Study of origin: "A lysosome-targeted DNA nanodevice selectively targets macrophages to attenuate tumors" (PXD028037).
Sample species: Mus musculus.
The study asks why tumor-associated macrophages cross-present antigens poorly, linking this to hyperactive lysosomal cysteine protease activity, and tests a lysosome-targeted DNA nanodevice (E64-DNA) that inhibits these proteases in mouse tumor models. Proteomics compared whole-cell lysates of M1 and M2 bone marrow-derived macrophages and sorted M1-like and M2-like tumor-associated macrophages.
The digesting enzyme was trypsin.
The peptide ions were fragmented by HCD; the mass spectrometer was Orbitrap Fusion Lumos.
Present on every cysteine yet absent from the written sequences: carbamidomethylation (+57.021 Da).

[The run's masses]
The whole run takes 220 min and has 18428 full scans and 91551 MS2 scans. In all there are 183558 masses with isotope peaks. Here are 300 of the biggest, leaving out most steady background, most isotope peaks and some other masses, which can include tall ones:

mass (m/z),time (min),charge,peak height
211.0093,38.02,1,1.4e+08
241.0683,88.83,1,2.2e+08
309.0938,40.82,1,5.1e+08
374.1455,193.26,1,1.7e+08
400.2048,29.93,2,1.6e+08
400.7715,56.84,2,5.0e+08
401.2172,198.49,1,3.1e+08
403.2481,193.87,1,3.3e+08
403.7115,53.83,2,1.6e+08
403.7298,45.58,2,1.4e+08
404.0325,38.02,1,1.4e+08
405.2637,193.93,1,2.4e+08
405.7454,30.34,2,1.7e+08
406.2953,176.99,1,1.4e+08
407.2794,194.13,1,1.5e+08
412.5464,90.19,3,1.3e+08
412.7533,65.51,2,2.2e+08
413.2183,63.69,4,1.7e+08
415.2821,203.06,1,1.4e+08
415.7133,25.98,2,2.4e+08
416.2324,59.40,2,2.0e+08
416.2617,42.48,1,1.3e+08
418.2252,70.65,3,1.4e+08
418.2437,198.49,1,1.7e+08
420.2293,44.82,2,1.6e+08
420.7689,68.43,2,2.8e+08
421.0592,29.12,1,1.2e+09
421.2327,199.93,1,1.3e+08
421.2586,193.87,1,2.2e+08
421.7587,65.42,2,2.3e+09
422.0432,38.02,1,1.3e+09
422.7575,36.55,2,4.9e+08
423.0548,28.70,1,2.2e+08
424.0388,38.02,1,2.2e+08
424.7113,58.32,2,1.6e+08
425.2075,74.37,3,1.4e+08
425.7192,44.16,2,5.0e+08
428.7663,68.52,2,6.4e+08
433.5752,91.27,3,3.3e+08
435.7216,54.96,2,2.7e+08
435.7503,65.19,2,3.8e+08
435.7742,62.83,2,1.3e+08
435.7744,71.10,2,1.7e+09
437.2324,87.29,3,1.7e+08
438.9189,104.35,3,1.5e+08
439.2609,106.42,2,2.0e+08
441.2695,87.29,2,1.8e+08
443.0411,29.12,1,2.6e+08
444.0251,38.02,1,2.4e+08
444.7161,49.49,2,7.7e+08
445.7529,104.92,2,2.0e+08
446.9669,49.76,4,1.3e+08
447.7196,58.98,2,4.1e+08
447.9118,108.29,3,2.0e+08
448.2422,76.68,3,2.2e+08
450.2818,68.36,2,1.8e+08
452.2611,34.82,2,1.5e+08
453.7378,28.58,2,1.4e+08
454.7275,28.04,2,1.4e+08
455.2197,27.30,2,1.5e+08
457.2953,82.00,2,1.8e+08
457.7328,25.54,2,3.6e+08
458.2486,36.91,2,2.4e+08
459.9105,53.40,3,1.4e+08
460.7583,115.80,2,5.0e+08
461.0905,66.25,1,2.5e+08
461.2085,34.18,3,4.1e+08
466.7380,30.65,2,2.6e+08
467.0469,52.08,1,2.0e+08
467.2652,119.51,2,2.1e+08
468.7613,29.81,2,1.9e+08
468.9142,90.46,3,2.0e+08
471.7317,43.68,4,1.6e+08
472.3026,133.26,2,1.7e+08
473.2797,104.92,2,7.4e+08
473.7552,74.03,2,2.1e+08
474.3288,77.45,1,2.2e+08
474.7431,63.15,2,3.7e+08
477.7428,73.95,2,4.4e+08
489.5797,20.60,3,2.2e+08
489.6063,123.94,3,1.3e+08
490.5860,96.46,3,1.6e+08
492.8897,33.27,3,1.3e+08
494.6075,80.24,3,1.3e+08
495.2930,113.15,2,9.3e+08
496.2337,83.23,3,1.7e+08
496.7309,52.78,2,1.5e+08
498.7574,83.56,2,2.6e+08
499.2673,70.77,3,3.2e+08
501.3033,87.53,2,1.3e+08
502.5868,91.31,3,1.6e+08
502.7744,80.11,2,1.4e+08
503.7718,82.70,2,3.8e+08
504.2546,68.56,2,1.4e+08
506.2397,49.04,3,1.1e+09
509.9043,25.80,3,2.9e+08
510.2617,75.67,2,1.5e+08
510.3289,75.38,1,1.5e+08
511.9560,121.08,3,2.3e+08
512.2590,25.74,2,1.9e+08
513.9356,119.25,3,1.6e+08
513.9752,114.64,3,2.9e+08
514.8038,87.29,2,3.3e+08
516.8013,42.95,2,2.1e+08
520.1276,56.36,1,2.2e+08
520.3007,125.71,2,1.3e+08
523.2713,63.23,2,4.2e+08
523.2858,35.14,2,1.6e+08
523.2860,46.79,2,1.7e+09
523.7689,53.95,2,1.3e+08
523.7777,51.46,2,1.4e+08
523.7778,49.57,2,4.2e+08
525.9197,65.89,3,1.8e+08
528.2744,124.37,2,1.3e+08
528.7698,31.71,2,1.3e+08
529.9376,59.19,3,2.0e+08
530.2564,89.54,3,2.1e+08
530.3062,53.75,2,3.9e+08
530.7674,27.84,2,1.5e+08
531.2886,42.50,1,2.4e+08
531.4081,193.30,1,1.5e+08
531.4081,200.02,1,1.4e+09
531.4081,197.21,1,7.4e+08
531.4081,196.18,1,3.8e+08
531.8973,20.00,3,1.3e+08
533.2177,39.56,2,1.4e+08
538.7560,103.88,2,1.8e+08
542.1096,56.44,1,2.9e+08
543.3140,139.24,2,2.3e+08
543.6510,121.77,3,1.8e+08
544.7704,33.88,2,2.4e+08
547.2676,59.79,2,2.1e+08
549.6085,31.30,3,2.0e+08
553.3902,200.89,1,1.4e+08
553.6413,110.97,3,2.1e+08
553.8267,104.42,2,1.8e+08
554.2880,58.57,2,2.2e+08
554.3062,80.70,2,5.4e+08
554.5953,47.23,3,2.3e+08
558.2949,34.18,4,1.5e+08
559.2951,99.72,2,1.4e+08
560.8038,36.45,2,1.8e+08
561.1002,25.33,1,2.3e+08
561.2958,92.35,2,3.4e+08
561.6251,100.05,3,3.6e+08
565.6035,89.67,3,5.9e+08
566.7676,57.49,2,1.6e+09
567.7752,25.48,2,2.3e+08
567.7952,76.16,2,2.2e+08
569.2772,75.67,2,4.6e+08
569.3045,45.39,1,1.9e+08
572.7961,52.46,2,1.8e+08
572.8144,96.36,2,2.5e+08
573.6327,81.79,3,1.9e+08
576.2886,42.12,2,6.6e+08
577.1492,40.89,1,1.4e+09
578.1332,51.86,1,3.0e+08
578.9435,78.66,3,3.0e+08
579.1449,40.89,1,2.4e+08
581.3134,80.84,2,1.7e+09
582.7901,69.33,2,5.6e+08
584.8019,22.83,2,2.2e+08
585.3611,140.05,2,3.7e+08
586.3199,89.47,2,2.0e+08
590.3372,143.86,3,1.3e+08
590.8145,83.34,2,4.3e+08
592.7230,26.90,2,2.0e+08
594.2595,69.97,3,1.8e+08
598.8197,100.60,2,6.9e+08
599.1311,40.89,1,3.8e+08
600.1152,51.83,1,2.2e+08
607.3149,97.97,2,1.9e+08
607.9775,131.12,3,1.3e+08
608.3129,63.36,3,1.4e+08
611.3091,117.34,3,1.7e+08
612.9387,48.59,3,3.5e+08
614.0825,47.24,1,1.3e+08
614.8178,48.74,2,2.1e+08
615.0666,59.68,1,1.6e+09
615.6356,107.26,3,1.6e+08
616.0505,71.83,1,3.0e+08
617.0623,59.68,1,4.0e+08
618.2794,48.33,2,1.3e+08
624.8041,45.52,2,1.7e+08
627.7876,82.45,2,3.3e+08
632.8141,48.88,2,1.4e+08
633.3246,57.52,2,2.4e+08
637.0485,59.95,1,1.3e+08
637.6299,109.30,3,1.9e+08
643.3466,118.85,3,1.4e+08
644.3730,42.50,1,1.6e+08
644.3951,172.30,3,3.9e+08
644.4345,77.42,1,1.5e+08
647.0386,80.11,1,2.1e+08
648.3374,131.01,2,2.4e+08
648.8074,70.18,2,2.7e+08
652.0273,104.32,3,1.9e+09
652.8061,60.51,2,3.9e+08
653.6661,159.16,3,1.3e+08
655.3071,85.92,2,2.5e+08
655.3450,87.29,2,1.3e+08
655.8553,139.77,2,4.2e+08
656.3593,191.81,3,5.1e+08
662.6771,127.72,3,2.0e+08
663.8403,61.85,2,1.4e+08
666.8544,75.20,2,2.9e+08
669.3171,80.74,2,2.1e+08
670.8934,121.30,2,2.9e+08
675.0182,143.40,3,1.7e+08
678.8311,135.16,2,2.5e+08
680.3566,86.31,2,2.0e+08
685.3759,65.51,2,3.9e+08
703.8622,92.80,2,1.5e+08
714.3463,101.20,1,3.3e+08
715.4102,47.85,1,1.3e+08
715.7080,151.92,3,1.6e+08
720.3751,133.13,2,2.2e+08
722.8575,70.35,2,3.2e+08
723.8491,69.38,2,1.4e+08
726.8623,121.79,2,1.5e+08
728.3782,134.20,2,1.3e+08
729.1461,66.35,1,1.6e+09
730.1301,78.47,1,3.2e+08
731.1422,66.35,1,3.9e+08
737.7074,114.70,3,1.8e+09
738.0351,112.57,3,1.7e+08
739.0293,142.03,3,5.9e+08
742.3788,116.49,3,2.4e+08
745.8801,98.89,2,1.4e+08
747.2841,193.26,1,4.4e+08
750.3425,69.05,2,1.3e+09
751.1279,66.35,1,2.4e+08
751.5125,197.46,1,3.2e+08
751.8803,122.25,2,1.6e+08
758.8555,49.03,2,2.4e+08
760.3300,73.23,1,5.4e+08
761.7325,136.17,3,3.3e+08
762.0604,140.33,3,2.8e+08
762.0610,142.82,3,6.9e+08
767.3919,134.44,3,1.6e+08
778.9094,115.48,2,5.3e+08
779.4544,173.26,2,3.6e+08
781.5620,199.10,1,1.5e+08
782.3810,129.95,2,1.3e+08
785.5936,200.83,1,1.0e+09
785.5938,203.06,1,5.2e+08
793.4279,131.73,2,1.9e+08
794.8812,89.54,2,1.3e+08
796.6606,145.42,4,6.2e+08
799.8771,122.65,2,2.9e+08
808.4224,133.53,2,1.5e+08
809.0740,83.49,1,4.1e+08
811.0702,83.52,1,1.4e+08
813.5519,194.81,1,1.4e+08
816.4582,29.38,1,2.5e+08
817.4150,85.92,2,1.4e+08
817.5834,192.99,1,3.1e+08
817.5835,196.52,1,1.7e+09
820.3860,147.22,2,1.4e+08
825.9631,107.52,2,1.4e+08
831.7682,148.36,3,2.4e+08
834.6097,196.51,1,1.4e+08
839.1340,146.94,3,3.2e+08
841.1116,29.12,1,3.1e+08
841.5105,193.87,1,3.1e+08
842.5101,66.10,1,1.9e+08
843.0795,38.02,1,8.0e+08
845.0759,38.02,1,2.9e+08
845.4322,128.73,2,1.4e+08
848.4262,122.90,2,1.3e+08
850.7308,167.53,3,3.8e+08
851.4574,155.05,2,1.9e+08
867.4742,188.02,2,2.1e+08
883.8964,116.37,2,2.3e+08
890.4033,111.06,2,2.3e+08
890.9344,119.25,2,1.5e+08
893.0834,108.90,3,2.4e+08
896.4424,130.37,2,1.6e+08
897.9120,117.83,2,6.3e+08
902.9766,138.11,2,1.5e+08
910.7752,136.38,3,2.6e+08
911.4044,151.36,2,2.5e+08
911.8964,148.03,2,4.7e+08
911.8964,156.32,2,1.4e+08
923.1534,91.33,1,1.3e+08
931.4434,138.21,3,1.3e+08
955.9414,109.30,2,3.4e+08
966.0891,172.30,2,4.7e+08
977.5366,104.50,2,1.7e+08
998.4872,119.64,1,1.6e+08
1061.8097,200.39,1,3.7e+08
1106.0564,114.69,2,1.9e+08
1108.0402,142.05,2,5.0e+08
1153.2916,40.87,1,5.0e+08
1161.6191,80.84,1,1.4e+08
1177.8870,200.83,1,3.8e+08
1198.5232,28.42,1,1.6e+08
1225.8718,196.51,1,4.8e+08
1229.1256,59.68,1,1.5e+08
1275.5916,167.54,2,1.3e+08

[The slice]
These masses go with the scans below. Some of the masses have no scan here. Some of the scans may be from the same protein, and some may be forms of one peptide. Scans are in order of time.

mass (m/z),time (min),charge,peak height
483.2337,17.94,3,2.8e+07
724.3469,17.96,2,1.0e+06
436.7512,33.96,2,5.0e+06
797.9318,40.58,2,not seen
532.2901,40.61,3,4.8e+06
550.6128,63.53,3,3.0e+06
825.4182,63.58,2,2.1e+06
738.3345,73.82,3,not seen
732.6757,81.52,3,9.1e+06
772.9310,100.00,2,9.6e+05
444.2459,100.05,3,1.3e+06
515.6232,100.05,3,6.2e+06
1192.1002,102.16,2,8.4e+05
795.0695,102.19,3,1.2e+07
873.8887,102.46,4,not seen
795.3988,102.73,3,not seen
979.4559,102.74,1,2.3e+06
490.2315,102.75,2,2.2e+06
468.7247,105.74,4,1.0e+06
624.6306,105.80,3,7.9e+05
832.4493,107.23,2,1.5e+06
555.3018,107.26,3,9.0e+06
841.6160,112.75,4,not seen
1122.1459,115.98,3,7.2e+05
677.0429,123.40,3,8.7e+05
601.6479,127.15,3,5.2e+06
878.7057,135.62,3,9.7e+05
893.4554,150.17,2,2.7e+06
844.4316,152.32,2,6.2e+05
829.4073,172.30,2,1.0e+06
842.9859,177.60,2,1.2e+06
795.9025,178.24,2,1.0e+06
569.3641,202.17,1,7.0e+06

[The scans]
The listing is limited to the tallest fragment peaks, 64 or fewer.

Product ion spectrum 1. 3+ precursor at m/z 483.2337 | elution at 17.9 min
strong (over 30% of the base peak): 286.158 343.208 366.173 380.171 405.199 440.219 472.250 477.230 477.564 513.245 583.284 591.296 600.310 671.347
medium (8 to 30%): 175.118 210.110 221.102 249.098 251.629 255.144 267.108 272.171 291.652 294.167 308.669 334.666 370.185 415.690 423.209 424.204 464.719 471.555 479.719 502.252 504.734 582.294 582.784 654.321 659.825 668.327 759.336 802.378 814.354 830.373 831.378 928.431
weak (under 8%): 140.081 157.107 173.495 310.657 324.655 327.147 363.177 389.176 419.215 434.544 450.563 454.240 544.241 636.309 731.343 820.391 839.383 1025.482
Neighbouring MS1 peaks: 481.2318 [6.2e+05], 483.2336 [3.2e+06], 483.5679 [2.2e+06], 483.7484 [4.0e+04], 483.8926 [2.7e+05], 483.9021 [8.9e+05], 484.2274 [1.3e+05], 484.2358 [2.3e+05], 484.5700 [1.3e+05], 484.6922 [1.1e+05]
Peaks accounted for: 175.118 is y1 +R, 272.171 is y2 +P, 343.208 is y3 +A, 472.250 is y4 +E, 600.310 is y5 +Q, 671.347 is y6 +A, 831.378 is y7 +C, 928.431 is y8 +P, 464.719 is y8(2+), 1025.482 is y9 +P, 513.245 is y9(2+), 591.296 is y10(2+) +R, 659.825 is y11(2+) +H, 440.219 is y11(3+), 267.108 is b2 +EH, 423.209 is b3 +R, 389.176 is b6(2+) +PPC, 157.107 is y1-18, 255.144 is y2-17, 454.240 is y4-18, 582.294 is y5-18, 583.284 is y5-17, 291.652 is y5-18(2+), 654.321 is y6-17, 814.354 is y7-17, 504.734 is y9-17(2+), 582.784 is y10-17(2+), 249.098 is b2-18, 405.199 is b3-18, 502.252 is b4-18, 251.629 is b4-18(2+), 759.336 is b6-18, 380.171 is b6-18(2+), 830.373 is b7-18, 415.690 is b7-18(2+), 479.719 is b8-18(2+), 544.241 is b9-18(2+), 477.230 is precursor-18(3+), 294.167 is int(HR), 477.564 is precursor-18(3+) 13C
Assignment: EHRPPCAQEAPR [very high]
From: Sequestosome-1 (Sqstm1, Q64337)

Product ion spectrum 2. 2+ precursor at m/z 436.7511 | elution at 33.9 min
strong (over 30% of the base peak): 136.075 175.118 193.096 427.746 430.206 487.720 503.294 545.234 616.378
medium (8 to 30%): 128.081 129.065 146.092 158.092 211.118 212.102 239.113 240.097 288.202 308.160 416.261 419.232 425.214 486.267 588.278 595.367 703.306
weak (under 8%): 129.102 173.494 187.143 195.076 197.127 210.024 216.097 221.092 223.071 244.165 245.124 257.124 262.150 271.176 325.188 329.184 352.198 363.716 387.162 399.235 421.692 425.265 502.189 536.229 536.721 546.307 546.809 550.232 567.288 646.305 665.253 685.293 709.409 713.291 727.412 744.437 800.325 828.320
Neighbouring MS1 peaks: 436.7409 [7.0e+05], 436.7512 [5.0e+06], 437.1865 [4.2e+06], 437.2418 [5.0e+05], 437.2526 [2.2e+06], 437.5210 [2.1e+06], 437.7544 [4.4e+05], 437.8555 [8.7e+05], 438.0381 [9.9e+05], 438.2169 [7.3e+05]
Peaks accounted for: 175.118 is y1 +R, 288.202 is y2 +L, 416.261 is y3 +Q, 503.294 is y4 +S, 616.378 is y5 +I, 744.437 is y6 +Q, 257.124 is b2 +QQ, 158.092 is y1-17, 271.176 is y2-17, 399.235 is y3-17, 486.267 is y4-17, 727.412 is y6-17, 363.716 is y6-18(2+), 239.113 is b2-18, 240.097 is b2-17, 352.198 is b3-18, 567.288 is b5-18, 427.746 is precursor-18(2+), 216.097 is int(SQ), 329.184 is int(QIS)
Assignment: QQISQLR [very high]
From: Antiviral innate immune response effector IFIT1 (Ifit1, Q64282)

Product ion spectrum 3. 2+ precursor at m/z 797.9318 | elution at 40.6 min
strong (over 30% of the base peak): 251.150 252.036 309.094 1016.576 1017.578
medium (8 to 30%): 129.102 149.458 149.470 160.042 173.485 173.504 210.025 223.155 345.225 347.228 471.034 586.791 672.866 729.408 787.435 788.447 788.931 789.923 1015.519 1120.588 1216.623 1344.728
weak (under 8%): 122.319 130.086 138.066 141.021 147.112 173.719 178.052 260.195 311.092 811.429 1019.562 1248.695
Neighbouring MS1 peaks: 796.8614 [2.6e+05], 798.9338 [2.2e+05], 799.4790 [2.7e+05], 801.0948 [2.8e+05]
Peaks accounted for: 147.112 is y1 +K, 260.195 is y2 +L, 347.228 is y3 +S, 788.447 is y7, 1216.623 is y11, 1344.728 is y12 +K, 672.866 is y12(2+), 729.408 is y13(2+) +L, 251.150 is b2 +HL, 1120.588 is b10, 129.102 is y1-18, 130.086 is y1-17, 223.155 is a2, 788.931 is precursor-18(2+)
Assignment: HLKGQQDEALQSLK [very high]
From: Antiviral innate immune response effector IFIT1 (Ifit1, Q64282)

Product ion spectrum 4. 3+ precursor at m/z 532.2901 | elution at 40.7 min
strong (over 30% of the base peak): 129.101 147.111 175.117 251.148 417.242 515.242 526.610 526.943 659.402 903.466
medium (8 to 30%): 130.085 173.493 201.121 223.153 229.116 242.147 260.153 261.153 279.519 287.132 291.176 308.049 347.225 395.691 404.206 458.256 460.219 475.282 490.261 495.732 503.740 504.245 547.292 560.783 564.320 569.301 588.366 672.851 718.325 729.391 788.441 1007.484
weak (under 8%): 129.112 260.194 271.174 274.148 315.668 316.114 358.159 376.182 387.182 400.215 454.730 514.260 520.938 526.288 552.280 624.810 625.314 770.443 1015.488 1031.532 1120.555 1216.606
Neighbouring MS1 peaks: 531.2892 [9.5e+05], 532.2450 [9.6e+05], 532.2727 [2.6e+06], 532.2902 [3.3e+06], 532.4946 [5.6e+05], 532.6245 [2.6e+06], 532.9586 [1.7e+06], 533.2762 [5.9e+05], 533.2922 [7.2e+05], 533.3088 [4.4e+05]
The same neutral mass as scan 3, in a different charge state and at about the same time. Recurring here: scan 3's b2, y1, y2, y3, y7, y11, y12(2+) and y13(2+).
Peaks accounted for: 147.111 is y1 +K, 260.194 is y2 +L, 347.225 is y3 +S, 475.282 is y4 +Q, 588.366 is y5 +L, 659.402 is y6 +A, 788.441 is y7 +E, 903.466 is y8 +D, 1031.532 is y9 +Q, 1216.606 is y11 +GQ, 672.851 is y12(2+) +K, 729.391 is y13(2+) +L, 251.148 is b2 +HL, 564.320 is b5 +KGQ, 404.206 is b7(2+) +QD, 1007.484 is b9 +EA, 504.245 is b9(2+), 1120.555 is b10 +L, 560.783 is b10(2+), 624.810 is b11(2+) +Q, 129.101 is y1-18, 130.085 is y1-17, 458.256 is y4-17, 770.443 is y7-18, 547.292 is b5-17, 274.148 is b5-17(2+), 395.691 is b7-17(2+), 460.219 is b8-17(2+), 495.732 is b9-17(2+), 552.280 is b10-17(2+), 223.153 is a2, 526.288 is precursor-18(3+), 526.610 is precursor-17(3+), 201.121 is int(SL), 242.147 is int(LQ), 316.114 is int(DEA), 400.215 is int(ALQS), 526.943 is precursor-17(3+) 13C, 625.314 is b11(2+) 13C
Assignment: HLKGQQDEALQSLK [very high]
From: Antiviral innate immune response effector IFIT1 (Ifit1, Q64282)

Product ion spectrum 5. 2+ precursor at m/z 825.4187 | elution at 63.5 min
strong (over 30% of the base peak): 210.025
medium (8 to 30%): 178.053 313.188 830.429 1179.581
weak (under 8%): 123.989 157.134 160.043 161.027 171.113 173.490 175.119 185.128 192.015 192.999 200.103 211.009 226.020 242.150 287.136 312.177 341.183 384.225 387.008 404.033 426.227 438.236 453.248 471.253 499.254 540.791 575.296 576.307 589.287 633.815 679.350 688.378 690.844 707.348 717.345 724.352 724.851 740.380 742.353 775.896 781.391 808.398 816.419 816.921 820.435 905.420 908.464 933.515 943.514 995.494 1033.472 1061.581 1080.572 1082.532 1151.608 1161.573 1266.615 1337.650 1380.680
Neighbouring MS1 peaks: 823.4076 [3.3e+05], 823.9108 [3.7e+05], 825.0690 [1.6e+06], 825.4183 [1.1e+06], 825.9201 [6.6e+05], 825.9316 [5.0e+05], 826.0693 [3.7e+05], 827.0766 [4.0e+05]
Peaks accounted for: 438.236 is y3 +YQK, 575.296 is y4 +H, 688.378 is y5 +L, 908.464 is y7 +GY, 995.494 is y8 +S, 1082.532 is y9 +S, 1179.581 is y10 +P, 1266.615 is y11 +S, 633.815 is y11(2+), 1337.650 is y12 +A, 185.128 is b2 +AL, 313.188 is b3 +Q, 384.225 is b4 +A, 471.253 is b5 +S, 1161.573 is y10-18, 724.851 is y13-17(2+), 453.248 is b5-18, 781.391 is b9-18, 157.134 is a2, 816.419 is precursor-18(2+), 287.136 is int(QAS)
Assignment: ALQASPSSGYLHYQK [very high]
From: Antiviral innate immune response effector IFIT1 (Ifit1, Q64282)
Another precursor seems to contribute: VAVNDAHLLQYNHR (2+), giving 171.113 is b2, 175.119 is y1, 312.177 is y2, 499.254 is b5, 589.287 is y4, 707.348 is b7, 717.345 is y5, 820.435 is b8, 830.429 is y6, 933.515 is b9, 943.514 is y7, 1061.581 is b10, 1080.572 is y8, 1151.608 is y9, 1380.680 is y11

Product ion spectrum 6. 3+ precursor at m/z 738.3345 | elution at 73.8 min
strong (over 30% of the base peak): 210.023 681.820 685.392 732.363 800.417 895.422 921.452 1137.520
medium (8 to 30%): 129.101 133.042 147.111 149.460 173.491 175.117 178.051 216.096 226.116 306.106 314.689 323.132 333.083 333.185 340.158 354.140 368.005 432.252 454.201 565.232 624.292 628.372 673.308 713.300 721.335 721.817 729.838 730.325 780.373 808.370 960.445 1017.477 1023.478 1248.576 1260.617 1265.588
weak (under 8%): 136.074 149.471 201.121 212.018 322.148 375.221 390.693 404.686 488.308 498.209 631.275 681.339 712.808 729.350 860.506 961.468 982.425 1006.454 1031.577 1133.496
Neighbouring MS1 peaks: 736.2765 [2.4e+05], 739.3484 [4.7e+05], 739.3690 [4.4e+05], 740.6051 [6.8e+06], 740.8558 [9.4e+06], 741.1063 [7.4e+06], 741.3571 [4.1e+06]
Peaks accounted for: 175.117 is y1 +R, 333.185 is y3 +GT, 432.252 is y4 +V, 628.372 is y6 +PV, 314.689 is y6(2+), 685.392 is y7 +G, 800.417 is y8 +N[Deamidated], 960.445 is y9 +C, 1017.477 is y10 +G, 498.209 is b4, 808.370 is b7 +PNV, 404.686 is b7(2+), 921.452 is b8 +I, 780.373 is a7, 333.083 is int(CDG), 133.042 is imm. C(cam)
Assignment: NM[Oxidation]VHPNVICDGCN[Deamidated]GPVVGTR [very high]
From: Sequestosome-1 (Sqstm1, Q64337)

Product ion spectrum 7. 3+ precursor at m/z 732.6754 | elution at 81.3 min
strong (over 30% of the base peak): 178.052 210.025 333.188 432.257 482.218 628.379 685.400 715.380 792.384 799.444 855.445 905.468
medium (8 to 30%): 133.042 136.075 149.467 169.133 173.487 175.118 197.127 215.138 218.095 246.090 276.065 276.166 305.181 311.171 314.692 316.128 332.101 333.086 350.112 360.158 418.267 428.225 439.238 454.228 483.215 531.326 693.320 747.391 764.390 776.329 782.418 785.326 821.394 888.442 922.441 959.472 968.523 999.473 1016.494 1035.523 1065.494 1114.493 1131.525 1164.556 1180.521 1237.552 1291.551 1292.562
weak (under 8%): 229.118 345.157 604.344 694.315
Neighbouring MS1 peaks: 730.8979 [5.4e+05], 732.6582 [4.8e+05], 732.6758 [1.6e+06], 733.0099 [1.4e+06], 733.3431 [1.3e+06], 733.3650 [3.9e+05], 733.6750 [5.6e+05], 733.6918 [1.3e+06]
Compared with scan 6, this peptide measures about 16.98 Da lighter. Shared peaks include scan 6's y1, y3, y4, y6, y6(2+) and y7.
Peaks accounted for: 175.118 is y1 +R, 276.166 is y2 +T, 333.188 is y3 +G, 432.257 is y4 +V, 531.326 is y5 +V, 628.379 is y6 +P, 314.692 is y6(2+), 685.400 is y7 +G, 799.444 is y8 +N, 959.472 is y9 +C, 1016.494 is y10 +G, 1131.525 is y11 +D, 1291.551 is y12 +C, 246.090 is b2 +NM, 345.157 is b3 +V, 482.218 is b4 +H, 693.320 is b6 +PN, 792.384 is b7 +V, 905.468 is b8 +I, 1065.494 is b9 +C, 1180.521 is b10 +D, 1237.552 is b11 +G, 782.418 is y8-17, 999.473 is y10-17, 1114.493 is y11-17, 694.315 is y13-17(2+), 888.442 is b8-17, 218.095 is a2, 764.390 is a7, 169.133 is int(PV-28), 197.127 is int(PV), 276.065 is int(CD), 311.171 is int(PNV), 332.101 is int(GCN), 333.086 is int(CDG), 133.042 is imm. C(cam), 1292.562 is y12 13C
Assignment: NMVHPNVICDGCNGPVVGTR [very high]
From: Sequestosome-1 (Sqstm1, Q64337)

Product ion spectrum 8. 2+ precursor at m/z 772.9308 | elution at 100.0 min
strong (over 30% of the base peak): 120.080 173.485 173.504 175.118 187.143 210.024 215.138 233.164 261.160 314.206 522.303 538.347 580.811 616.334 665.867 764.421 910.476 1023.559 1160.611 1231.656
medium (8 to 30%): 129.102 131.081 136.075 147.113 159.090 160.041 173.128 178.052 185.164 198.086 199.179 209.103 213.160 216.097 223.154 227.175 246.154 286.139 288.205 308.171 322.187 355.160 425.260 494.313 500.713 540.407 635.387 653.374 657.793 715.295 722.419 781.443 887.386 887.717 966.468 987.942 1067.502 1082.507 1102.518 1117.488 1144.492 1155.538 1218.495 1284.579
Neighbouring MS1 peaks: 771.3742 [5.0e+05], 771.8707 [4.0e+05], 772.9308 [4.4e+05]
Peaks accounted for: 175.118 is y1 +R, 288.205 is y2 +L, 425.260 is y3 +H, 538.347 is y4 +I, 653.374 is y5 +D, 781.443 is y6 +Q, 910.476 is y7 +E, 1023.559 is y8 +I, 1160.611 is y9 +H, 580.811 is y9(2+), 1231.656 is y10 +A, 616.334 is y10(2+), 665.867 is y11(2+) +V, 722.419 is y12(2+) +L, 215.138 is b2 +TL, 314.206 is b3 +V, 522.303 is b5 +AH, 635.387 is b6 +I, 764.421 is b7 +E, 187.143 is a2, 185.164 is int(LV-28), 209.103 is int(AH), 213.160 is int(LV), 308.171 is int(VAH), 322.187 is int(AHI)
Assignment: TLVAHIEQDIHLR [very high]
From: Antiviral innate immune response effector IFIT1 (Ifit1, Q64282)

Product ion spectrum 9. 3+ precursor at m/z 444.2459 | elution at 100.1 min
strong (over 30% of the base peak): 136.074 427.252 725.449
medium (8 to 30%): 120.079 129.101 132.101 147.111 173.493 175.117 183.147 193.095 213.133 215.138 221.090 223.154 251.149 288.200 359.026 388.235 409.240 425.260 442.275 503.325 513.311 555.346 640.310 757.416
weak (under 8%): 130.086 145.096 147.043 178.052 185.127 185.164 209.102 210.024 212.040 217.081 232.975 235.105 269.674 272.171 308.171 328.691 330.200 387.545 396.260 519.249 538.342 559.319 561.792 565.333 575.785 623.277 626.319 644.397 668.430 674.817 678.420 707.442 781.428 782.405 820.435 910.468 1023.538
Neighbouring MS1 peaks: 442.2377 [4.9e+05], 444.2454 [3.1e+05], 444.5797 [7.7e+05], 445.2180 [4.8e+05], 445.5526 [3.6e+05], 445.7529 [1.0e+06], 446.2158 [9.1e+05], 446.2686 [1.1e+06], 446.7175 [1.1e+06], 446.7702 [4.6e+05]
Compared with scan 8, this peptide measures about 214.13 Da lighter. The peaks in common include scan 8's y1, y2, y3, y4, y6, y7 and y8. Shifted by that mass: that scan's b5 to 308.171 (b3 here).
Peaks accounted for: 175.117 is y1 +R, 288.200 is y2 +L, 425.260 is y3 +H, 213.133 is y3(2+), 538.342 is y4 +I, 269.674 is y4(2+), 781.428 is y6 +QD, 910.468 is y7 +E, 1023.538 is y8 +I, 308.171 is b3 +VAH
Assignment: VAHIEQDIHLR [high]
From: Antiviral innate immune response effector IFIT1 (Ifit1, Q64282)

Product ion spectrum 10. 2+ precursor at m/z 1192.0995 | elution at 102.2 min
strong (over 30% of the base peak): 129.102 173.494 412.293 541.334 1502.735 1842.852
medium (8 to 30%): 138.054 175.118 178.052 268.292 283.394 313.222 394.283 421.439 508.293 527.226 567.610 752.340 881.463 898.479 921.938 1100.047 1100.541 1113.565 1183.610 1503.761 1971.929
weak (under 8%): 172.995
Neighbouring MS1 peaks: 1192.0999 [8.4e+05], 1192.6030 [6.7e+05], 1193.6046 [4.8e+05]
Peaks accounted for: 175.118 is y1 +R, 508.293 is y4 +VAY, 898.479 is y8, 1113.565 is y10 +NT, 1502.735 is y13 +PEY, 1842.852 is y16 +PEN, 921.938 is y16(2+), 1971.929 is y17 +E, 1100.047 is y19(2+) +KV, 313.222 is b3 +ALK, 412.293 is b4 +V, 541.334 is b5 +E, 881.463 is b8 +PEN, 394.283 is b4-18, 1183.610 is precursor-17(2+), 1100.541 is y19(2+) 13C
Assignment: ALKVEPENPEYNTGYAVVAYR [high]
From: Antiviral innate immune response effector IFIT1 (Ifit1, Q64282)

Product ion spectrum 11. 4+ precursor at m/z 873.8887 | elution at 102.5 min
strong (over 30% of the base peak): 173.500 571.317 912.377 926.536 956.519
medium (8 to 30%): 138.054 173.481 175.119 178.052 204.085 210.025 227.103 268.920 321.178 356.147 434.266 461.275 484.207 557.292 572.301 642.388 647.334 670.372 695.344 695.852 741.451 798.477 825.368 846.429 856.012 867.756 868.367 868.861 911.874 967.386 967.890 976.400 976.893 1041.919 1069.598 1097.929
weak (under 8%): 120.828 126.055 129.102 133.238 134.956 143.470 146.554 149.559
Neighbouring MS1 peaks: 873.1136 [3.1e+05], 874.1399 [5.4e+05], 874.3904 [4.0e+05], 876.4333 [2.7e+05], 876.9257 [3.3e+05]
Peaks accounted for: 321.178 is y3 +SSK, 434.266 is y4 +L, 571.317 is y5 +H, 868.367 is y16(2+), 911.874 is y17(2+) +S, 976.400 is y18(2+) +E, 1041.919 is y19(2+) +M, 856.012 is y23(3+), 642.388 is b6, 741.451 is b7 +V, 798.477 is b8 +G, 926.536 is b9 +Q, 129.102 is y1-18, 967.386 is y18-18(2+), 967.890 is y18-17(2+), 356.147 is int(PEE), 484.207 is int(QPEE), 912.377 is y17(2+) 13C, 976.893 is y18(2+) 13C
Assignment: KIALESVGQPEEQMESGNCSGGDDDWTHLSSK picked at isotope +1 [high]
From: Sequestosome-1 (Sqstm1, Q64337)

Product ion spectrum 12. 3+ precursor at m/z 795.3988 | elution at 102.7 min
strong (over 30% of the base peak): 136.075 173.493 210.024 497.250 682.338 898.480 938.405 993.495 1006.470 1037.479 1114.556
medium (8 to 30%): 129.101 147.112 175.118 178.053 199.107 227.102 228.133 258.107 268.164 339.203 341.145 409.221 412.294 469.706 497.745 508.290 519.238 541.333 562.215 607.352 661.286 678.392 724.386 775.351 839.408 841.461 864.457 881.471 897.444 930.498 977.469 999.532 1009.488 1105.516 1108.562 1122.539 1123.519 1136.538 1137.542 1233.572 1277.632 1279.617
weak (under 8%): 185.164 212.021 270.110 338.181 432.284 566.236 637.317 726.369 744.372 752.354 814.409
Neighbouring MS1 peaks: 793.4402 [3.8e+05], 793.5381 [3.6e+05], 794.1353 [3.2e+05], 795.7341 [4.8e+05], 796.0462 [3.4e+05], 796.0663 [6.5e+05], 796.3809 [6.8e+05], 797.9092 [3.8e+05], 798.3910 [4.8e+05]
Compared with scan 10, the neutral mass is about 0.99 Da heavier. Shared peaks include scan 10's b4, b5, b8, y1, y4 and y8. Shifted by that mass: that scan's y10 to 1114.556.
Peaks accounted for: 175.118 is y1 +R, 338.181 is y2 +Y, 409.221 is y3 +A, 508.290 is y4 +V, 607.352 is y5 +V, 678.392 is y6 +A, 841.461 is y7 +Y, 898.480 is y8 +G, 999.532 is y9 +T, 1114.556 is y10 +N[Deamidated], 1277.632 is y11 +Y, 752.354 is y13(2+) +PE, 412.294 is b4, 541.333 is b5 +E, 881.471 is b8 +PEN, 1105.516 is b20(2+), 864.457 is b8-17, 341.145 is int(PEN), 136.075 is imm. Y
Assignment: ALKVEPENPEYN[Deamidated]TGYAVVAYR [very high]
From: Antiviral innate immune response effector IFIT1 (Ifit1, Q64282)

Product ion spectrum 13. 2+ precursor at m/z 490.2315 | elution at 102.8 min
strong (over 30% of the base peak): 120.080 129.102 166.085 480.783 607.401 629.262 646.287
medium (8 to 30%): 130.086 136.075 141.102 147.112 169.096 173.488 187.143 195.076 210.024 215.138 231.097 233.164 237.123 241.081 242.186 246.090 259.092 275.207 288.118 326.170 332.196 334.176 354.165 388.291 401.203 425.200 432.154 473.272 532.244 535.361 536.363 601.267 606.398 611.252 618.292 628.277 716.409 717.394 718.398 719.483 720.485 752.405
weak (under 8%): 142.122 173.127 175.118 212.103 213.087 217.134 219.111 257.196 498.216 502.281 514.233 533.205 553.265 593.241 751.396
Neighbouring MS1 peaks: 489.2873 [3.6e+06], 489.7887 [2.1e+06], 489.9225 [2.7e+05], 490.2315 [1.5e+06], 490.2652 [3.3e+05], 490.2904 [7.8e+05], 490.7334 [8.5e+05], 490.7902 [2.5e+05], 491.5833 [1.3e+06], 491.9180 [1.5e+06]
Peaks accounted for: 166.085 is y1 +F, 237.123 is y2 +A, 334.176 is y3 +P, 215.138 is b2 +LT, 401.203 is b4 +GE, 532.244 is b5 +M, 646.287 is b6 +N, 219.111 is y2-18, 514.233 is b5-18, 628.277 is b6-18, 629.262 is b6-17, 187.143 is a2, 618.292 is a6, 288.118 is int(TGE), 432.154 is int(GEMN), 120.080 is imm. F
Assignment: LTGEMNPAF [very high]
From: Antiviral innate immune response effector IFIT1 (Ifit1, Q64282)
Another precursor seems to contribute: EELAFLKK (2+), giving 147.112 is y1, 259.092 is b2, 275.207 is y2, 388.291 is y3, 535.361 is y4, 606.398 is y5, 719.483 is y6

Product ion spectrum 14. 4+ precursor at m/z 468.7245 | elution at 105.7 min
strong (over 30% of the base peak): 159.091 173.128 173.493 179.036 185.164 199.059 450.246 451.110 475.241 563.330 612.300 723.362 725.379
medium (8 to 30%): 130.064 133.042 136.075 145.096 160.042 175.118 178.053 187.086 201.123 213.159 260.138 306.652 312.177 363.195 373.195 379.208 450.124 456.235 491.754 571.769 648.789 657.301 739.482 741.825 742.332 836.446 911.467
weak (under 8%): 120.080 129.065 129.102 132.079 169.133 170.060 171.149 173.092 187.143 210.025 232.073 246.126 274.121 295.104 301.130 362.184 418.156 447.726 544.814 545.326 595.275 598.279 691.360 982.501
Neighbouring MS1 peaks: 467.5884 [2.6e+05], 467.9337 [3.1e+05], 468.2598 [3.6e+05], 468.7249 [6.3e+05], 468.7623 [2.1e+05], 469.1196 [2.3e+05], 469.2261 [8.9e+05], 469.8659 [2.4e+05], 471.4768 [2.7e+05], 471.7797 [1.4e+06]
Peaks accounted for: 175.118 is y1 +R, 312.177 is y2 +H, 475.241 is y3 +Y, 612.300 is y4 +H, 306.652 is y4(2+), 725.379 is y5 +L, 363.195 is y5(2+), 911.467 is y6 +W, 456.235 is y6(2+), 982.501 is y7 +A, 491.754 is y7(2+), 571.769 is y8(2+) +C, 657.301 is y10(2+) +GN, 201.123 is b2 +SL, 595.275 is y4-17, 447.726 is y6-17(2+), 648.789 is y10-17(2+), 741.825 is y11-17(2+), 173.128 is a2, 145.096 is int(AT-28), 173.092 is int(AT), 232.073 is int(CA), 301.130 is int(HY), 418.156 is int(CAW), 133.042 is imm. C(cam), 136.075 is imm. Y, 159.091 is imm. W, 742.332 is y11-17(2+) 13C
Assignment: SLATWGNCAWLHYHR [very high]
From: Antiviral innate immune response effector IFIT1 (Ifit1, Q64282)

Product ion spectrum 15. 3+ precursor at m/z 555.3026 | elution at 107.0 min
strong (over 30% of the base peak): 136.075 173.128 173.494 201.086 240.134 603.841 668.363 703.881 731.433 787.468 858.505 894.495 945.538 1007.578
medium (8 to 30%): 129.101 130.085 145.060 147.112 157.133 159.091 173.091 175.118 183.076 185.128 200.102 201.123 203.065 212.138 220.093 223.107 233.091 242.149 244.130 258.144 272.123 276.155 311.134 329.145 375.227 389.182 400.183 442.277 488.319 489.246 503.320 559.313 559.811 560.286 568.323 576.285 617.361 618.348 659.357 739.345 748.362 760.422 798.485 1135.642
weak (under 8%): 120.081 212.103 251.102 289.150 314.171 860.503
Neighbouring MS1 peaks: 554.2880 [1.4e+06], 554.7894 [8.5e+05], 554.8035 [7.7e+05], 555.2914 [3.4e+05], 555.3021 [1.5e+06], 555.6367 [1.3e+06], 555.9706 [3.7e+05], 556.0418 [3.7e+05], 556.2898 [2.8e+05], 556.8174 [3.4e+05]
Peaks accounted for: 147.112 is y1 +K, 276.155 is y2 +E, 375.227 is y3 +V, 503.320 is y4 +K, 618.348 is y5 +D, 731.433 is y6 +L, 894.495 is y7 +Y, 1007.578 is y8 +I, 1135.642 is y9 +Q, 568.323 is y9(2+), 603.841 is y10(2+) +A, 668.363 is y11(2+) +E, 703.881 is y12(2+) +A, 760.422 is y13(2+) +L, 145.060 is b2 +GS, 258.144 is b3 +L, 129.101 is y1-18, 130.085 is y1-17, 559.313 is y9-18(2+), 559.811 is y9-17(2+), 659.357 is y11-18(2+), 240.134 is b3-18, 157.133 is int(LA-28), 173.091 is int(AE-28), 173.128 is int(SL-28), 183.076 is int(AE-18), 185.128 is int(LA), 200.102 is int(AQ), 201.086 is int(AE), 201.123 is int(SL), 242.149 is int(QI), 244.130 is int(DK), 272.123 is int(AEA), 311.134 is int(EAQ-18), 314.171 is int(LAE), 329.145 is int(EAQ), 400.183 is int(AEAQ), 136.075 is imm. Y
Assignment: GSLAEAQIYLDKVEK [very high]
From: Antiviral innate immune response effector IFIT1 (Ifit1, Q64282)

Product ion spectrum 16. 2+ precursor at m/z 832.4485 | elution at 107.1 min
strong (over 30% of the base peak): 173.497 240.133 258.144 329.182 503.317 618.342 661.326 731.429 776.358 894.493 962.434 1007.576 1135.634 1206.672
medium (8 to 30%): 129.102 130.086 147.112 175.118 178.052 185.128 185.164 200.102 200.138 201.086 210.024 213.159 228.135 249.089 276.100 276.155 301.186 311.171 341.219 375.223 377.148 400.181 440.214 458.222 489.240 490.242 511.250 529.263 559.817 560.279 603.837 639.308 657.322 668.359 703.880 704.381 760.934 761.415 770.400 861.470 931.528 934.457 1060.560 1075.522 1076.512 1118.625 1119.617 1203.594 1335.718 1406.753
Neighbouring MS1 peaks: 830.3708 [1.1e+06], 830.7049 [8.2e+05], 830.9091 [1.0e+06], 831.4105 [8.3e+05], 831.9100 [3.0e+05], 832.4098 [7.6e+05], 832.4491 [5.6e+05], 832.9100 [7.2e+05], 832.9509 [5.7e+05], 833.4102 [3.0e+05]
The same neutral mass as scan 15, in a different charge state and at about the same time. The peaks in common include scan 15's y5, y6, y7, y8, y9, y10(2+), y11(2+) and y12(2+).
Peaks accounted for: 147.112 is y1 +K, 276.155 is y2 +E, 375.223 is y3 +V, 503.317 is y4 +K, 618.342 is y5 +D, 731.429 is y6 +L, 894.493 is y7 +Y, 1007.576 is y8 +I, 1135.634 is y9 +Q, 1206.672 is y10 +A, 603.837 is y10(2+), 1335.718 is y11 +E, 668.359 is y11(2+), 1406.753 is y12 +A, 703.880 is y12(2+), 258.144 is b3 +GSL, 329.182 is b4 +A, 458.222 is b5 +E, 529.263 is b6 +A, 657.322 is b7 +Q, 770.400 is b8 +I, 129.102 is y1-18, 130.086 is y1-17, 240.133 is b3-18, 311.171 is b4-18, 440.214 is b5-18, 511.250 is b6-18, 639.308 is b7-18, 301.186 is a4, 185.128 is int(LA), 200.102 is int(AQ), 201.086 is int(AE), 400.181 is int(AEAQ), 704.381 is y12(2+) 13C
Assignment: GSLAEAQIYLDKVEK [very high]
From: Antiviral innate immune response effector IFIT1 (Ifit1, Q64282)

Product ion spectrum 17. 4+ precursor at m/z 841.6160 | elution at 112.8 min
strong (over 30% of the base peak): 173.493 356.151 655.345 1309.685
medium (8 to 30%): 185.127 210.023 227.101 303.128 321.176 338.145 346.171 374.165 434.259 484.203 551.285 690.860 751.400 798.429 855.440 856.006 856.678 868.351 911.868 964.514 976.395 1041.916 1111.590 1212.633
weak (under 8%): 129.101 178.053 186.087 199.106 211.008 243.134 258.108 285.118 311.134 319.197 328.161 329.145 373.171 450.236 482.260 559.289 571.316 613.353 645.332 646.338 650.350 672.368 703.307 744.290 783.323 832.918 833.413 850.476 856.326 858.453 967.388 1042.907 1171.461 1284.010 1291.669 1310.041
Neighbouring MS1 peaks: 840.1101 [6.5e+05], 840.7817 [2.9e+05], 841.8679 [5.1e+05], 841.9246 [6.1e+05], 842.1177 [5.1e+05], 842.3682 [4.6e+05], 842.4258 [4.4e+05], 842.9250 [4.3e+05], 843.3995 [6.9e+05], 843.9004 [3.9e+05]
Peaks accounted for: 321.176 is y3 +SSK, 434.259 is y4 +L, 571.316 is y5 +H, 672.368 is y6 +T, 858.453 is y7 +W, 868.351 is y16(2+), 911.868 is y17(2+) +S, 976.395 is y18(2+) +E, 1041.916 is y19(2+) +M, 856.006 is y23(3+), 185.127 is b2 +IA, 613.353 is b6, 798.429 is b8 +GQ, 129.101 is y1-18, 655.345 is y6-17, 967.388 is y18-18(2+), 373.171 is int(ESVG), 484.203 is int(QPEE), 744.290 is int(PEEQME)
Assignment: IALESVGQPEEQMESGNCSGGDDDWTHLSSK [high]
From: Sequestosome-1 (Sqstm1, Q64337)
Another precursor seems to contribute: STGGAPTFNVTVTMTAK (2+), giving 303.128 is b4, 319.197 is y3, 374.165 is b5, 450.236 is y4, 551.285 is y5, 650.350 is y6, 751.400 is y7, 964.514 is y9, 1212.633 is y11, 1309.685 is y12

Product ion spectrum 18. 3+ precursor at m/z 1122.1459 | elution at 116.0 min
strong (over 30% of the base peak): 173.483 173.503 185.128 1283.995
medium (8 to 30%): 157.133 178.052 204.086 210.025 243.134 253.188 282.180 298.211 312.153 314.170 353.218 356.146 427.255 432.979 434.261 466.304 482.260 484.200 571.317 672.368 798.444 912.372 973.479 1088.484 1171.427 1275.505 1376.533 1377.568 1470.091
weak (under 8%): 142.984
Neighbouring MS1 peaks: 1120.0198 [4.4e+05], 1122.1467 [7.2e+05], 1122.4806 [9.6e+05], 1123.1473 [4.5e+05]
Against scan 17, this peptide measures about 0.98 Da heavier. The peaks in common include that scan's b2, b8, y4, y5 and y6. Moved by the same mass, divided by the ion's charge: that scan's y17(2+) to 912.372.
Peaks accounted for: 434.261 is y4, 571.317 is y5 +H, 672.368 is y6 +T, 973.479 is y8 +DW, 1088.484 is y9 +D, 912.372 is y17(2+), 1283.995 is y23(2+), 1376.533 is y25(2+) +GQ, 185.128 is b2 +IA, 298.211 is b3 +L, 427.255 is b4 +E, 798.444 is b8, 1275.505 is y23-17(2+), 157.133 is a2, 243.134 is int(LE), 314.170 is int(ALE), 356.146 is int(PEE), 484.200 is int(QPEE)
Assignment: IALESVGQPEEQMESGN[Deamidated]CSGGDDDWTHLSSK [moderate]
From: Sequestosome-1 (Sqstm1, Q64337), if the peptide is right

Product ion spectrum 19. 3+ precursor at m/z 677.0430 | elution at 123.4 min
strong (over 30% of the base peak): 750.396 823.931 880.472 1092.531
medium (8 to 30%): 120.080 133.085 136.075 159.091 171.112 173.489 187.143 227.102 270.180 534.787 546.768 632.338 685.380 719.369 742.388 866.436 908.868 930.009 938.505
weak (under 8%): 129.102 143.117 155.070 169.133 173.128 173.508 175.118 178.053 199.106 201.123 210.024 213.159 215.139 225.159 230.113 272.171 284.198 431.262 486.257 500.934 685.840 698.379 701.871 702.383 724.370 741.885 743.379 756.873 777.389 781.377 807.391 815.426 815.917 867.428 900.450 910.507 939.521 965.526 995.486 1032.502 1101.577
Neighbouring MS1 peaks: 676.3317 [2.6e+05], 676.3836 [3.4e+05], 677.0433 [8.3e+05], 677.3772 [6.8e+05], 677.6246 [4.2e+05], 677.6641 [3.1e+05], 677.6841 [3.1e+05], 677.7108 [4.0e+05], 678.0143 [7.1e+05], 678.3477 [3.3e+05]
Peaks accounted for: 175.118 is y1 +R, 1032.502 is y9, 701.871 is y12(2+) +TLR, 750.396 is y13(2+) +P, 823.931 is y14(2+) +F, 880.472 is y15(2+) +L, 930.009 is y16(2+) +V, 965.526 is y17(2+) +A, 171.112 is b2 +VA, 270.180 is b3 +V, 741.885 is y13-17(2+), 815.426 is y14-17(2+), 143.117 is a2, 187.143 is int(TL-28), 199.106 is int(PT), 213.159 is int(VL), 215.139 is int(TL), 284.198 is int(AVL), 431.262 is int(AVLF), 120.080 is imm. F, 136.075 is imm. Y
Assignment: VAVLFPTLRPGGFQAHYR [high]
From: Sequestosome-1 (Sqstm1, Q64337)
Another precursor seems to contribute: HVLSTFGPVPEFSGATVER (3+), giving 632.338 is y6, 719.369 is y7, 742.388 is b7, 866.436 is y8, 938.505 is b9, 1092.531 is y10

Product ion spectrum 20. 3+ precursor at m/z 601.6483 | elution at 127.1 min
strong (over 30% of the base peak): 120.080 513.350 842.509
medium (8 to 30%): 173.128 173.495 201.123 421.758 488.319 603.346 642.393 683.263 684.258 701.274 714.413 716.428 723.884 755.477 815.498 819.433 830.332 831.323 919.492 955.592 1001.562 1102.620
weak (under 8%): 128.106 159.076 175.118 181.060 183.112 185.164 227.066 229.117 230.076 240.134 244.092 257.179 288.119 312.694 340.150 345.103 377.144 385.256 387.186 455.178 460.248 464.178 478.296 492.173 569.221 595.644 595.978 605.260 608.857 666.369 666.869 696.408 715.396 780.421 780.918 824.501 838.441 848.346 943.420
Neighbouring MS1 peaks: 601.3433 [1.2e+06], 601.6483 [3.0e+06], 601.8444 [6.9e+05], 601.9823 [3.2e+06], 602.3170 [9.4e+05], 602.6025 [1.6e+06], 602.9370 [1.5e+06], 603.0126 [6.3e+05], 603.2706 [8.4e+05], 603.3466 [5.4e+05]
Peaks accounted for: 513.350 is y4, 257.179 is y4(2+), 642.393 is y5 +E, 755.477 is y6 +L, 842.509 is y7 +S, 421.758 is y7(2+), 955.592 is y8 +I, 478.296 is y8(2+), 608.857 is y10(2+) +NF, 666.369 is y11(2+) +D, 723.884 is y12(2+) +D, 780.421 is y13(2+) +L, 244.092 is b2 +QD, 701.274 is b6, 848.346 is b7 +F, 312.694 is y5-18(2+), 824.501 is y7-18, 227.066 is b2-17, 340.150 is b3-17, 455.178 is b4-17, 569.221 is b5-18, 683.263 is b6-18, 830.332 is b7-18, 943.420 is b8-18, 595.644 is precursor-18(3+), 173.128 is int(IS-28), 183.112 is int(IS-18), 201.123 is int(IS), 229.117 is int(DL), 230.076 is int(DN), 345.103 is int(DDN), 377.144 is int(DNF), 492.173 is int(DDNF), 120.080 is imm. F, 595.978 is precursor-18(3+) 13C, 666.869 is y11(2+) 13C, 780.918 is y13(2+) 13C
Assignment: QDLDDNFISLEPLRK [very high]
From: Antiviral innate immune response effector IFIT1 (Ifit1, Q64282)

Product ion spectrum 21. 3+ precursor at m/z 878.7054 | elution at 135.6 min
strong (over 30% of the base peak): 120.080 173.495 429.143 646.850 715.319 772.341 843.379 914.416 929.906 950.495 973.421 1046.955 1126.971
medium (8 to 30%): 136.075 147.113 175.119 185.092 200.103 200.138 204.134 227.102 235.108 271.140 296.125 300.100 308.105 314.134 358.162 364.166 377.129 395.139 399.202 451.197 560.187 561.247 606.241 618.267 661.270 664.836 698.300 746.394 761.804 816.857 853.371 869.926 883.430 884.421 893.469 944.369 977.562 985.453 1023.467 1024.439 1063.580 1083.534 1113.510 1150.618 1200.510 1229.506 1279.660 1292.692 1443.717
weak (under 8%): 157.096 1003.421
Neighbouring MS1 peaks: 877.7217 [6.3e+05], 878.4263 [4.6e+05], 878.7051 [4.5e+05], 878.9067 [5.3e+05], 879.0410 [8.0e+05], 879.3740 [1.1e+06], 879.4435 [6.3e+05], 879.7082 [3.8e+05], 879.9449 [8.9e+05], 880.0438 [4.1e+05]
Peaks accounted for: 175.119 is y1 +R, 561.247 is y4 +PCE, 618.267 is y5 +G, 715.319 is y6 +P, 358.162 is y6(2+), 772.341 is y7 +G, 843.379 is y8 +A, 914.416 is y9 +A, 985.453 is y10 +A, 1113.510 is y11 +Q, 816.857 is y16(2+), 929.906 is y18(2+) +PE, 973.421 is y19(2+) +S, 1046.955 is y20(2+) +F, 1126.971 is y21(2+) +C, 1200.510 is y22(2+) +F, 235.108 is b2 +FS, 698.300 is y6-17, 364.166 is b3-18, 157.096 is int(SP-28), 185.092 is int(SP), 200.103 is int(AQ), 227.102 is int(PE), 271.140 is int(AQA), 296.125 is int(SPE-18), 308.105 is int(FC), 314.134 is int(SPE), 377.129 is int(SFC-18), 395.139 is int(SFC), 120.080 is imm. F
Assignment: FSFCFSPEPEAEAQAAAGPGPCER plus a sodium ion in place of a proton (+21.982 Da), site not determined [high]
From: Sequestosome-1 (Sqstm1, Q64337)

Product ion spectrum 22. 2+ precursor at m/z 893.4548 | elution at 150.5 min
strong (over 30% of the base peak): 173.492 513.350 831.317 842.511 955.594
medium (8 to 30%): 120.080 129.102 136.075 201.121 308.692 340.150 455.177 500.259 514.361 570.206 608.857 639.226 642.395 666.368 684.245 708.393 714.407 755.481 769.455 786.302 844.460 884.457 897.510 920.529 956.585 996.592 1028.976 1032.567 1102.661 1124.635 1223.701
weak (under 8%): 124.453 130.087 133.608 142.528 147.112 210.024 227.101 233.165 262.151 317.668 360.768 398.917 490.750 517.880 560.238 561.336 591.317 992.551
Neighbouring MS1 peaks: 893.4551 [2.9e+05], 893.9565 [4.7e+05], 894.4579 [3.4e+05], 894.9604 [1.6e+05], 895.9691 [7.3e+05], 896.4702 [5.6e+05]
Relative to scan 20, the neutral mass is about 17.03 Da lighter. Recurring here: scan 20's y4, y5, y6, y7, y8, y10(2+) and y11(2+). Shifted by that mass: that scan's b6 to 684.245, b7 to 831.317.
Peaks accounted for: 147.112 is y1 +K, 513.350 is y4 +PLR, 642.395 is y5 +E, 755.481 is y6 +L, 842.511 is y7 +S, 955.594 is y8 +I, 1102.661 is y9 +F, 608.857 is y10(2+) +N, 666.368 is y11(2+) +D, 340.150 is b3 +[Gln->pyro-Glu]-QDL, 455.177 is b4 +D, 570.206 is b5 +D, 684.245 is b6 +N, 831.317 is b7 +F, 129.102 is y1-18, 130.087 is y1-17, 884.457 is precursor-18(2+), 201.121 is int(IS), 227.101 is int(EP), 120.080 is imm. F
Assignment: [Gln->pyro-Glu]-QDLDDNFISLEPLRK [very high]
From: Antiviral innate immune response effector IFIT1 (Ifit1, Q64282)

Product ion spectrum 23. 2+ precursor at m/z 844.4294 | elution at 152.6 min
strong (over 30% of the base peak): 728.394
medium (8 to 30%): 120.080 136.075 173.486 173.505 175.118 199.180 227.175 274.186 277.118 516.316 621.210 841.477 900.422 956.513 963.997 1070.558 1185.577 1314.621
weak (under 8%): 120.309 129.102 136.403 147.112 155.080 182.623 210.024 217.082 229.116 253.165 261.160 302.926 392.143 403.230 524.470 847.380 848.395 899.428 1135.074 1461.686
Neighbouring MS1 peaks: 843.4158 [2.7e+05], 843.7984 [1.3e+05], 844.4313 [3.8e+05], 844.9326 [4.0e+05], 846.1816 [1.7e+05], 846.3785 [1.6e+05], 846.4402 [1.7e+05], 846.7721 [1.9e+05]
Peaks accounted for: 175.118 is y1 +R, 274.186 is y2 +V, 403.230 is y3 +E, 516.316 is y4 +L, 728.394 is y6 +PD, 841.477 is y7 +I, 956.513 is y8 +D, 1070.558 is y9 +N, 1185.577 is y10 +N[Deamidated], 1314.621 is y11 +E, 1461.686 is y12 +F, 227.175 is b2 +LL, 847.380 is b7, 199.180 is a2, 261.160 is int(LF), 277.118 is int(FE), 392.143 is int(FEN[Deamidated]), 120.080 is imm. F
Assignment: LLFEN[Deamidated]NDIPDLEVR [high] or LLFENN[Deamidated]DIPDLEVR [very low]
Localization is not certain.
From: Antiviral innate immune response effector IFIT1 (Ifit1, Q64282)

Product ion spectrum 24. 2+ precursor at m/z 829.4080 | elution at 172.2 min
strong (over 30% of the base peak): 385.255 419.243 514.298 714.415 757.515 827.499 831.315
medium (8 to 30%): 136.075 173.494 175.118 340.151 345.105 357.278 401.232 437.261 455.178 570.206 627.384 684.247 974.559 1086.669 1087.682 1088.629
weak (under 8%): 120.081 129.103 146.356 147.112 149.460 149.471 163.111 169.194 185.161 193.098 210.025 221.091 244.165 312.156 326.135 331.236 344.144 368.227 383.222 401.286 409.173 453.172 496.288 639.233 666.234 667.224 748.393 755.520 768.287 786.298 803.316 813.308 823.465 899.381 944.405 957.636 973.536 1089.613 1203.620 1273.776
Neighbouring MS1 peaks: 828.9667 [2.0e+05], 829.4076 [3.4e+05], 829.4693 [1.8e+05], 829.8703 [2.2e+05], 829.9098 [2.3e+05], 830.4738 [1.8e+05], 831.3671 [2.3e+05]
Compared with scan 22, this peptide measures about 128.09 Da lighter. The peaks in common include scan 22's b3, b4, b5, b6 and b7. Shifted by that mass: scan 22's y4 to 385.255 (y3 here), y5 to 514.298 (y4 here), y6 to 627.384 (y5 here), y7 to 714.415 (y6 here), y8 to 827.499 (y7 here).
Peaks accounted for: 175.118 is y1 +R, 385.255 is y3 +PL, 514.298 is y4 +E, 627.384 is y5 +L, 714.415 is y6 +S, 827.499 is y7 +I, 974.559 is y8 +F, 340.151 is b3 +[Gln->pyro-Glu]-QDL, 455.178 is b4 +D, 570.206 is b5 +D, 684.247 is b6 +N, 831.315 is b7 +F, 944.405 is b8 +I, 368.227 is y3-17, 496.288 is y4-18, 666.234 is b6-18, 667.224 is b6-17, 813.308 is b7-18, 312.156 is a3, 803.316 is a7, 344.144 is int(DLD), 345.105 is int(DDN), 120.081 is imm. F
Assignment: [Gln->pyro-Glu]-QDLDDNFISLEPLR [very high]
From: Antiviral innate immune response effector IFIT1 (Ifit1, Q64282)

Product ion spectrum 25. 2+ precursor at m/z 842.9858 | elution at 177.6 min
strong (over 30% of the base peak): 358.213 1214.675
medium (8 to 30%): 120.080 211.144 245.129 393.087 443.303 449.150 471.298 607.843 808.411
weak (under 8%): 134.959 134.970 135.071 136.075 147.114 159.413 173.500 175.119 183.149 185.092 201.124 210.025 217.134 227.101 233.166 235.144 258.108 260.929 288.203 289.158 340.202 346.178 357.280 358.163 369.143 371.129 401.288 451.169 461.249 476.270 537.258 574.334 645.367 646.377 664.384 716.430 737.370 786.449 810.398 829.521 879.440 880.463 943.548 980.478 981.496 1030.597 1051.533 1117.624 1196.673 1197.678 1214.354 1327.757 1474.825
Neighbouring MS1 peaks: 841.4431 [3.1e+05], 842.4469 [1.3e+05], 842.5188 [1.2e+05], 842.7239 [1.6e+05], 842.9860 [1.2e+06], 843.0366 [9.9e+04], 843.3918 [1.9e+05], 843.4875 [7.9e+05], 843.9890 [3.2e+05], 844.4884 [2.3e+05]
Peaks accounted for: 175.119 is y1 +R, 288.203 is y2 +L, 401.288 is y3 +I, 716.430 is y6 +SLD, 829.521 is y7 +L, 943.548 is y8 +N, 1030.597 is y9 +S, 1117.624 is y10 +S, 1214.675 is y11 +P, 607.843 is y11(2+), 1327.757 is y12 +L, 664.384 is y12(2+), 1474.825 is y13 +F, 786.449 is y14(2+) +P, 211.144 is b2 +LP, 358.213 is b3 +F, 471.298 is b4 +L, 1196.673 is y11-18, 340.202 is b3-18, 183.149 is a2, 443.303 is a4, 185.092 is int(PS), 201.124 is int(LS), 217.134 is int(PF-28), 245.129 is int(PF), 120.080 is imm. F, 1197.678 is y11-18 13C
Assignment: LPFLPSSNLSLDILR [very high]
From: Proteasome maturation protein (Pomp, Q9CQT5)

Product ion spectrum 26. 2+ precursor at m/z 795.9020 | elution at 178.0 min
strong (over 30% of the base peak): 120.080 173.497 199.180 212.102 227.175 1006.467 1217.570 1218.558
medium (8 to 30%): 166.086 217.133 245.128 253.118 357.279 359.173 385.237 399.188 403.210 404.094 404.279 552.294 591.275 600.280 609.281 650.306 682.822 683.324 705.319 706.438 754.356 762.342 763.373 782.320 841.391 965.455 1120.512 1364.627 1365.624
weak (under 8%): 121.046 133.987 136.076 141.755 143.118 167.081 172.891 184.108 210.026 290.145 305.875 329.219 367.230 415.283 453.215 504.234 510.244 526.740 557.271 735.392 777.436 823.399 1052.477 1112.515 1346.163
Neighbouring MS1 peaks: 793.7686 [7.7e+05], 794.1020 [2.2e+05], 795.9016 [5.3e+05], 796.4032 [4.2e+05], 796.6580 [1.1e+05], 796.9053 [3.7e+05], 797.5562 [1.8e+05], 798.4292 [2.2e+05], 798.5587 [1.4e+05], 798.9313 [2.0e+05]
Peaks accounted for: 166.086 is y1 +F, 253.118 is y2 +S, 705.319 is y6, 762.342 is y7 +G, 1006.467 is y9 +PF, 1120.512 is y10 +N, 1217.570 is y11 +P, 609.281 is y11(2+), 1364.627 is y12 +F, 682.822 is y12(2+), 227.175 is b2 +LI, 600.280 is y11-18(2+), 199.180 is a2, 184.108 is int(PN-28), 212.102 is int(PN), 217.133 is int(FP-28), 245.128 is int(FP), 359.173 is int(FPN), 552.294 is int(PFGHL), 650.306 is int(PNPFGH), 120.080 is imm. F, 683.324 is y12(2+) 13C, 1365.624 is y12 13C
Assignment: LIFPNPFGHLSDSF [very high]
From: Sequestosome-1 (Sqstm1, Q64337)

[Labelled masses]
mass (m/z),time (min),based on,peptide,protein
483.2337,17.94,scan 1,EHRPPCAQEAPR,Sqstm1
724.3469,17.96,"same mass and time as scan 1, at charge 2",EHRPPCAQEAPR,Sqstm1
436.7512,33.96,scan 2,QQISQLR,Ifit1
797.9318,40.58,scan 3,HLKGQQDEALQSLK,Ifit1
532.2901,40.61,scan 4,HLKGQQDEALQSLK,Ifit1
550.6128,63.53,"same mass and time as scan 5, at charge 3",ALQASPSSGYLHYQK,Ifit1
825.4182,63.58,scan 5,ALQASPSSGYLHYQK,Ifit1
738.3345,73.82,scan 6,NM[Oxidation]VHPNVICDGCN[Deamidated]GPVVGTR,Sqstm1
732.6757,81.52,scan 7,NMVHPNVICDGCNGPVVGTR,Sqstm1
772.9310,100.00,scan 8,TLVAHIEQDIHLR,Ifit1
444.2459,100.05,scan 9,VAHIEQDIHLR,Ifit1
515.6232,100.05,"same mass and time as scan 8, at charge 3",TLVAHIEQDIHLR,Ifit1
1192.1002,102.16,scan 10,ALKVEPENPEYNTGYAVVAYR,Ifit1
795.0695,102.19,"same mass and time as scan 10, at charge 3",ALKVEPENPEYNTGYAVVAYR,Ifit1
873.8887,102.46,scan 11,KIALESVGQPEEQMESGNCSGGDDDWTHLSSK picked at isotope +1,Sqstm1
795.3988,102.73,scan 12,ALKVEPENPEYN[Deamidated]TGYAVVAYR,Ifit1
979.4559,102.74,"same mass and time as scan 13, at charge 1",LTGEMNPAF,Ifit1
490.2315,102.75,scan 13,LTGEMNPAF,Ifit1
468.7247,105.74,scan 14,SLATWGNCAWLHYHR,Ifit1
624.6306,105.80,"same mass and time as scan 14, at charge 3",SLATWGNCAWLHYHR,Ifit1
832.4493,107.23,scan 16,GSLAEAQIYLDKVEK,Ifit1
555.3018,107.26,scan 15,GSLAEAQIYLDKVEK,Ifit1
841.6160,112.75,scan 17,IALESVGQPEEQMESGNCSGGDDDWTHLSSK,Sqstm1
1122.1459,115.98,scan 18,IALESVGQPEEQMESGN[Deamidated]CSGGDDDWTHLSSK (uncertain),"Sqstm1, if the peptide is right"
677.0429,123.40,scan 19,VAVLFPTLRPGGFQAHYR,Sqstm1
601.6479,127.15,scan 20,QDLDDNFISLEPLRK,Ifit1
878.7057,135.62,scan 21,"FSFCFSPEPEAEAQAAAGPGPCER and a sodium ion in place of a proton (+21.982 Da), position not fixed by the fragments",Sqstm1
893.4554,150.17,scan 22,[Gln->pyro-Glu]-QDLDDNFISLEPLRK,Ifit1
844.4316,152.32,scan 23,LLFEN[Deamidated]NDIPDLEVR (site uncertain),Ifit1
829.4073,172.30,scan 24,[Gln->pyro-Glu]-QDLDDNFISLEPLR,Ifit1
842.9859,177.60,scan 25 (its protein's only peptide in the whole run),LPFLPSSNLSLDILR,Pomp (rests on one peptide)
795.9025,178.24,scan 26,LIFPNPFGHLSDSF,Sqstm1
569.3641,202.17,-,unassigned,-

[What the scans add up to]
- Scans 1, 6, 7, 11, 17, 19, 21 and 26: 7 peptides of Sequestosome-1 (Sqstm1, Q64337). These scans cover residues 23-46, 51-68, 108-139, 166-179 and 315-346 of its 442 residues. Scan 18 may belong here too.
- Scans 2, 3, 4, 5, 8, 9, 10, 12, 13, 14, 15, 16, 20, 22, 23 and 24: 12 peptides of Antiviral innate immune response effector IFIT1 (Ifit1, Q64282). These scans cover residues 25-38, 63-76, 91-120, 164-199, 268-282, 288-294, 360-372 and 455-463 of its 463 residues.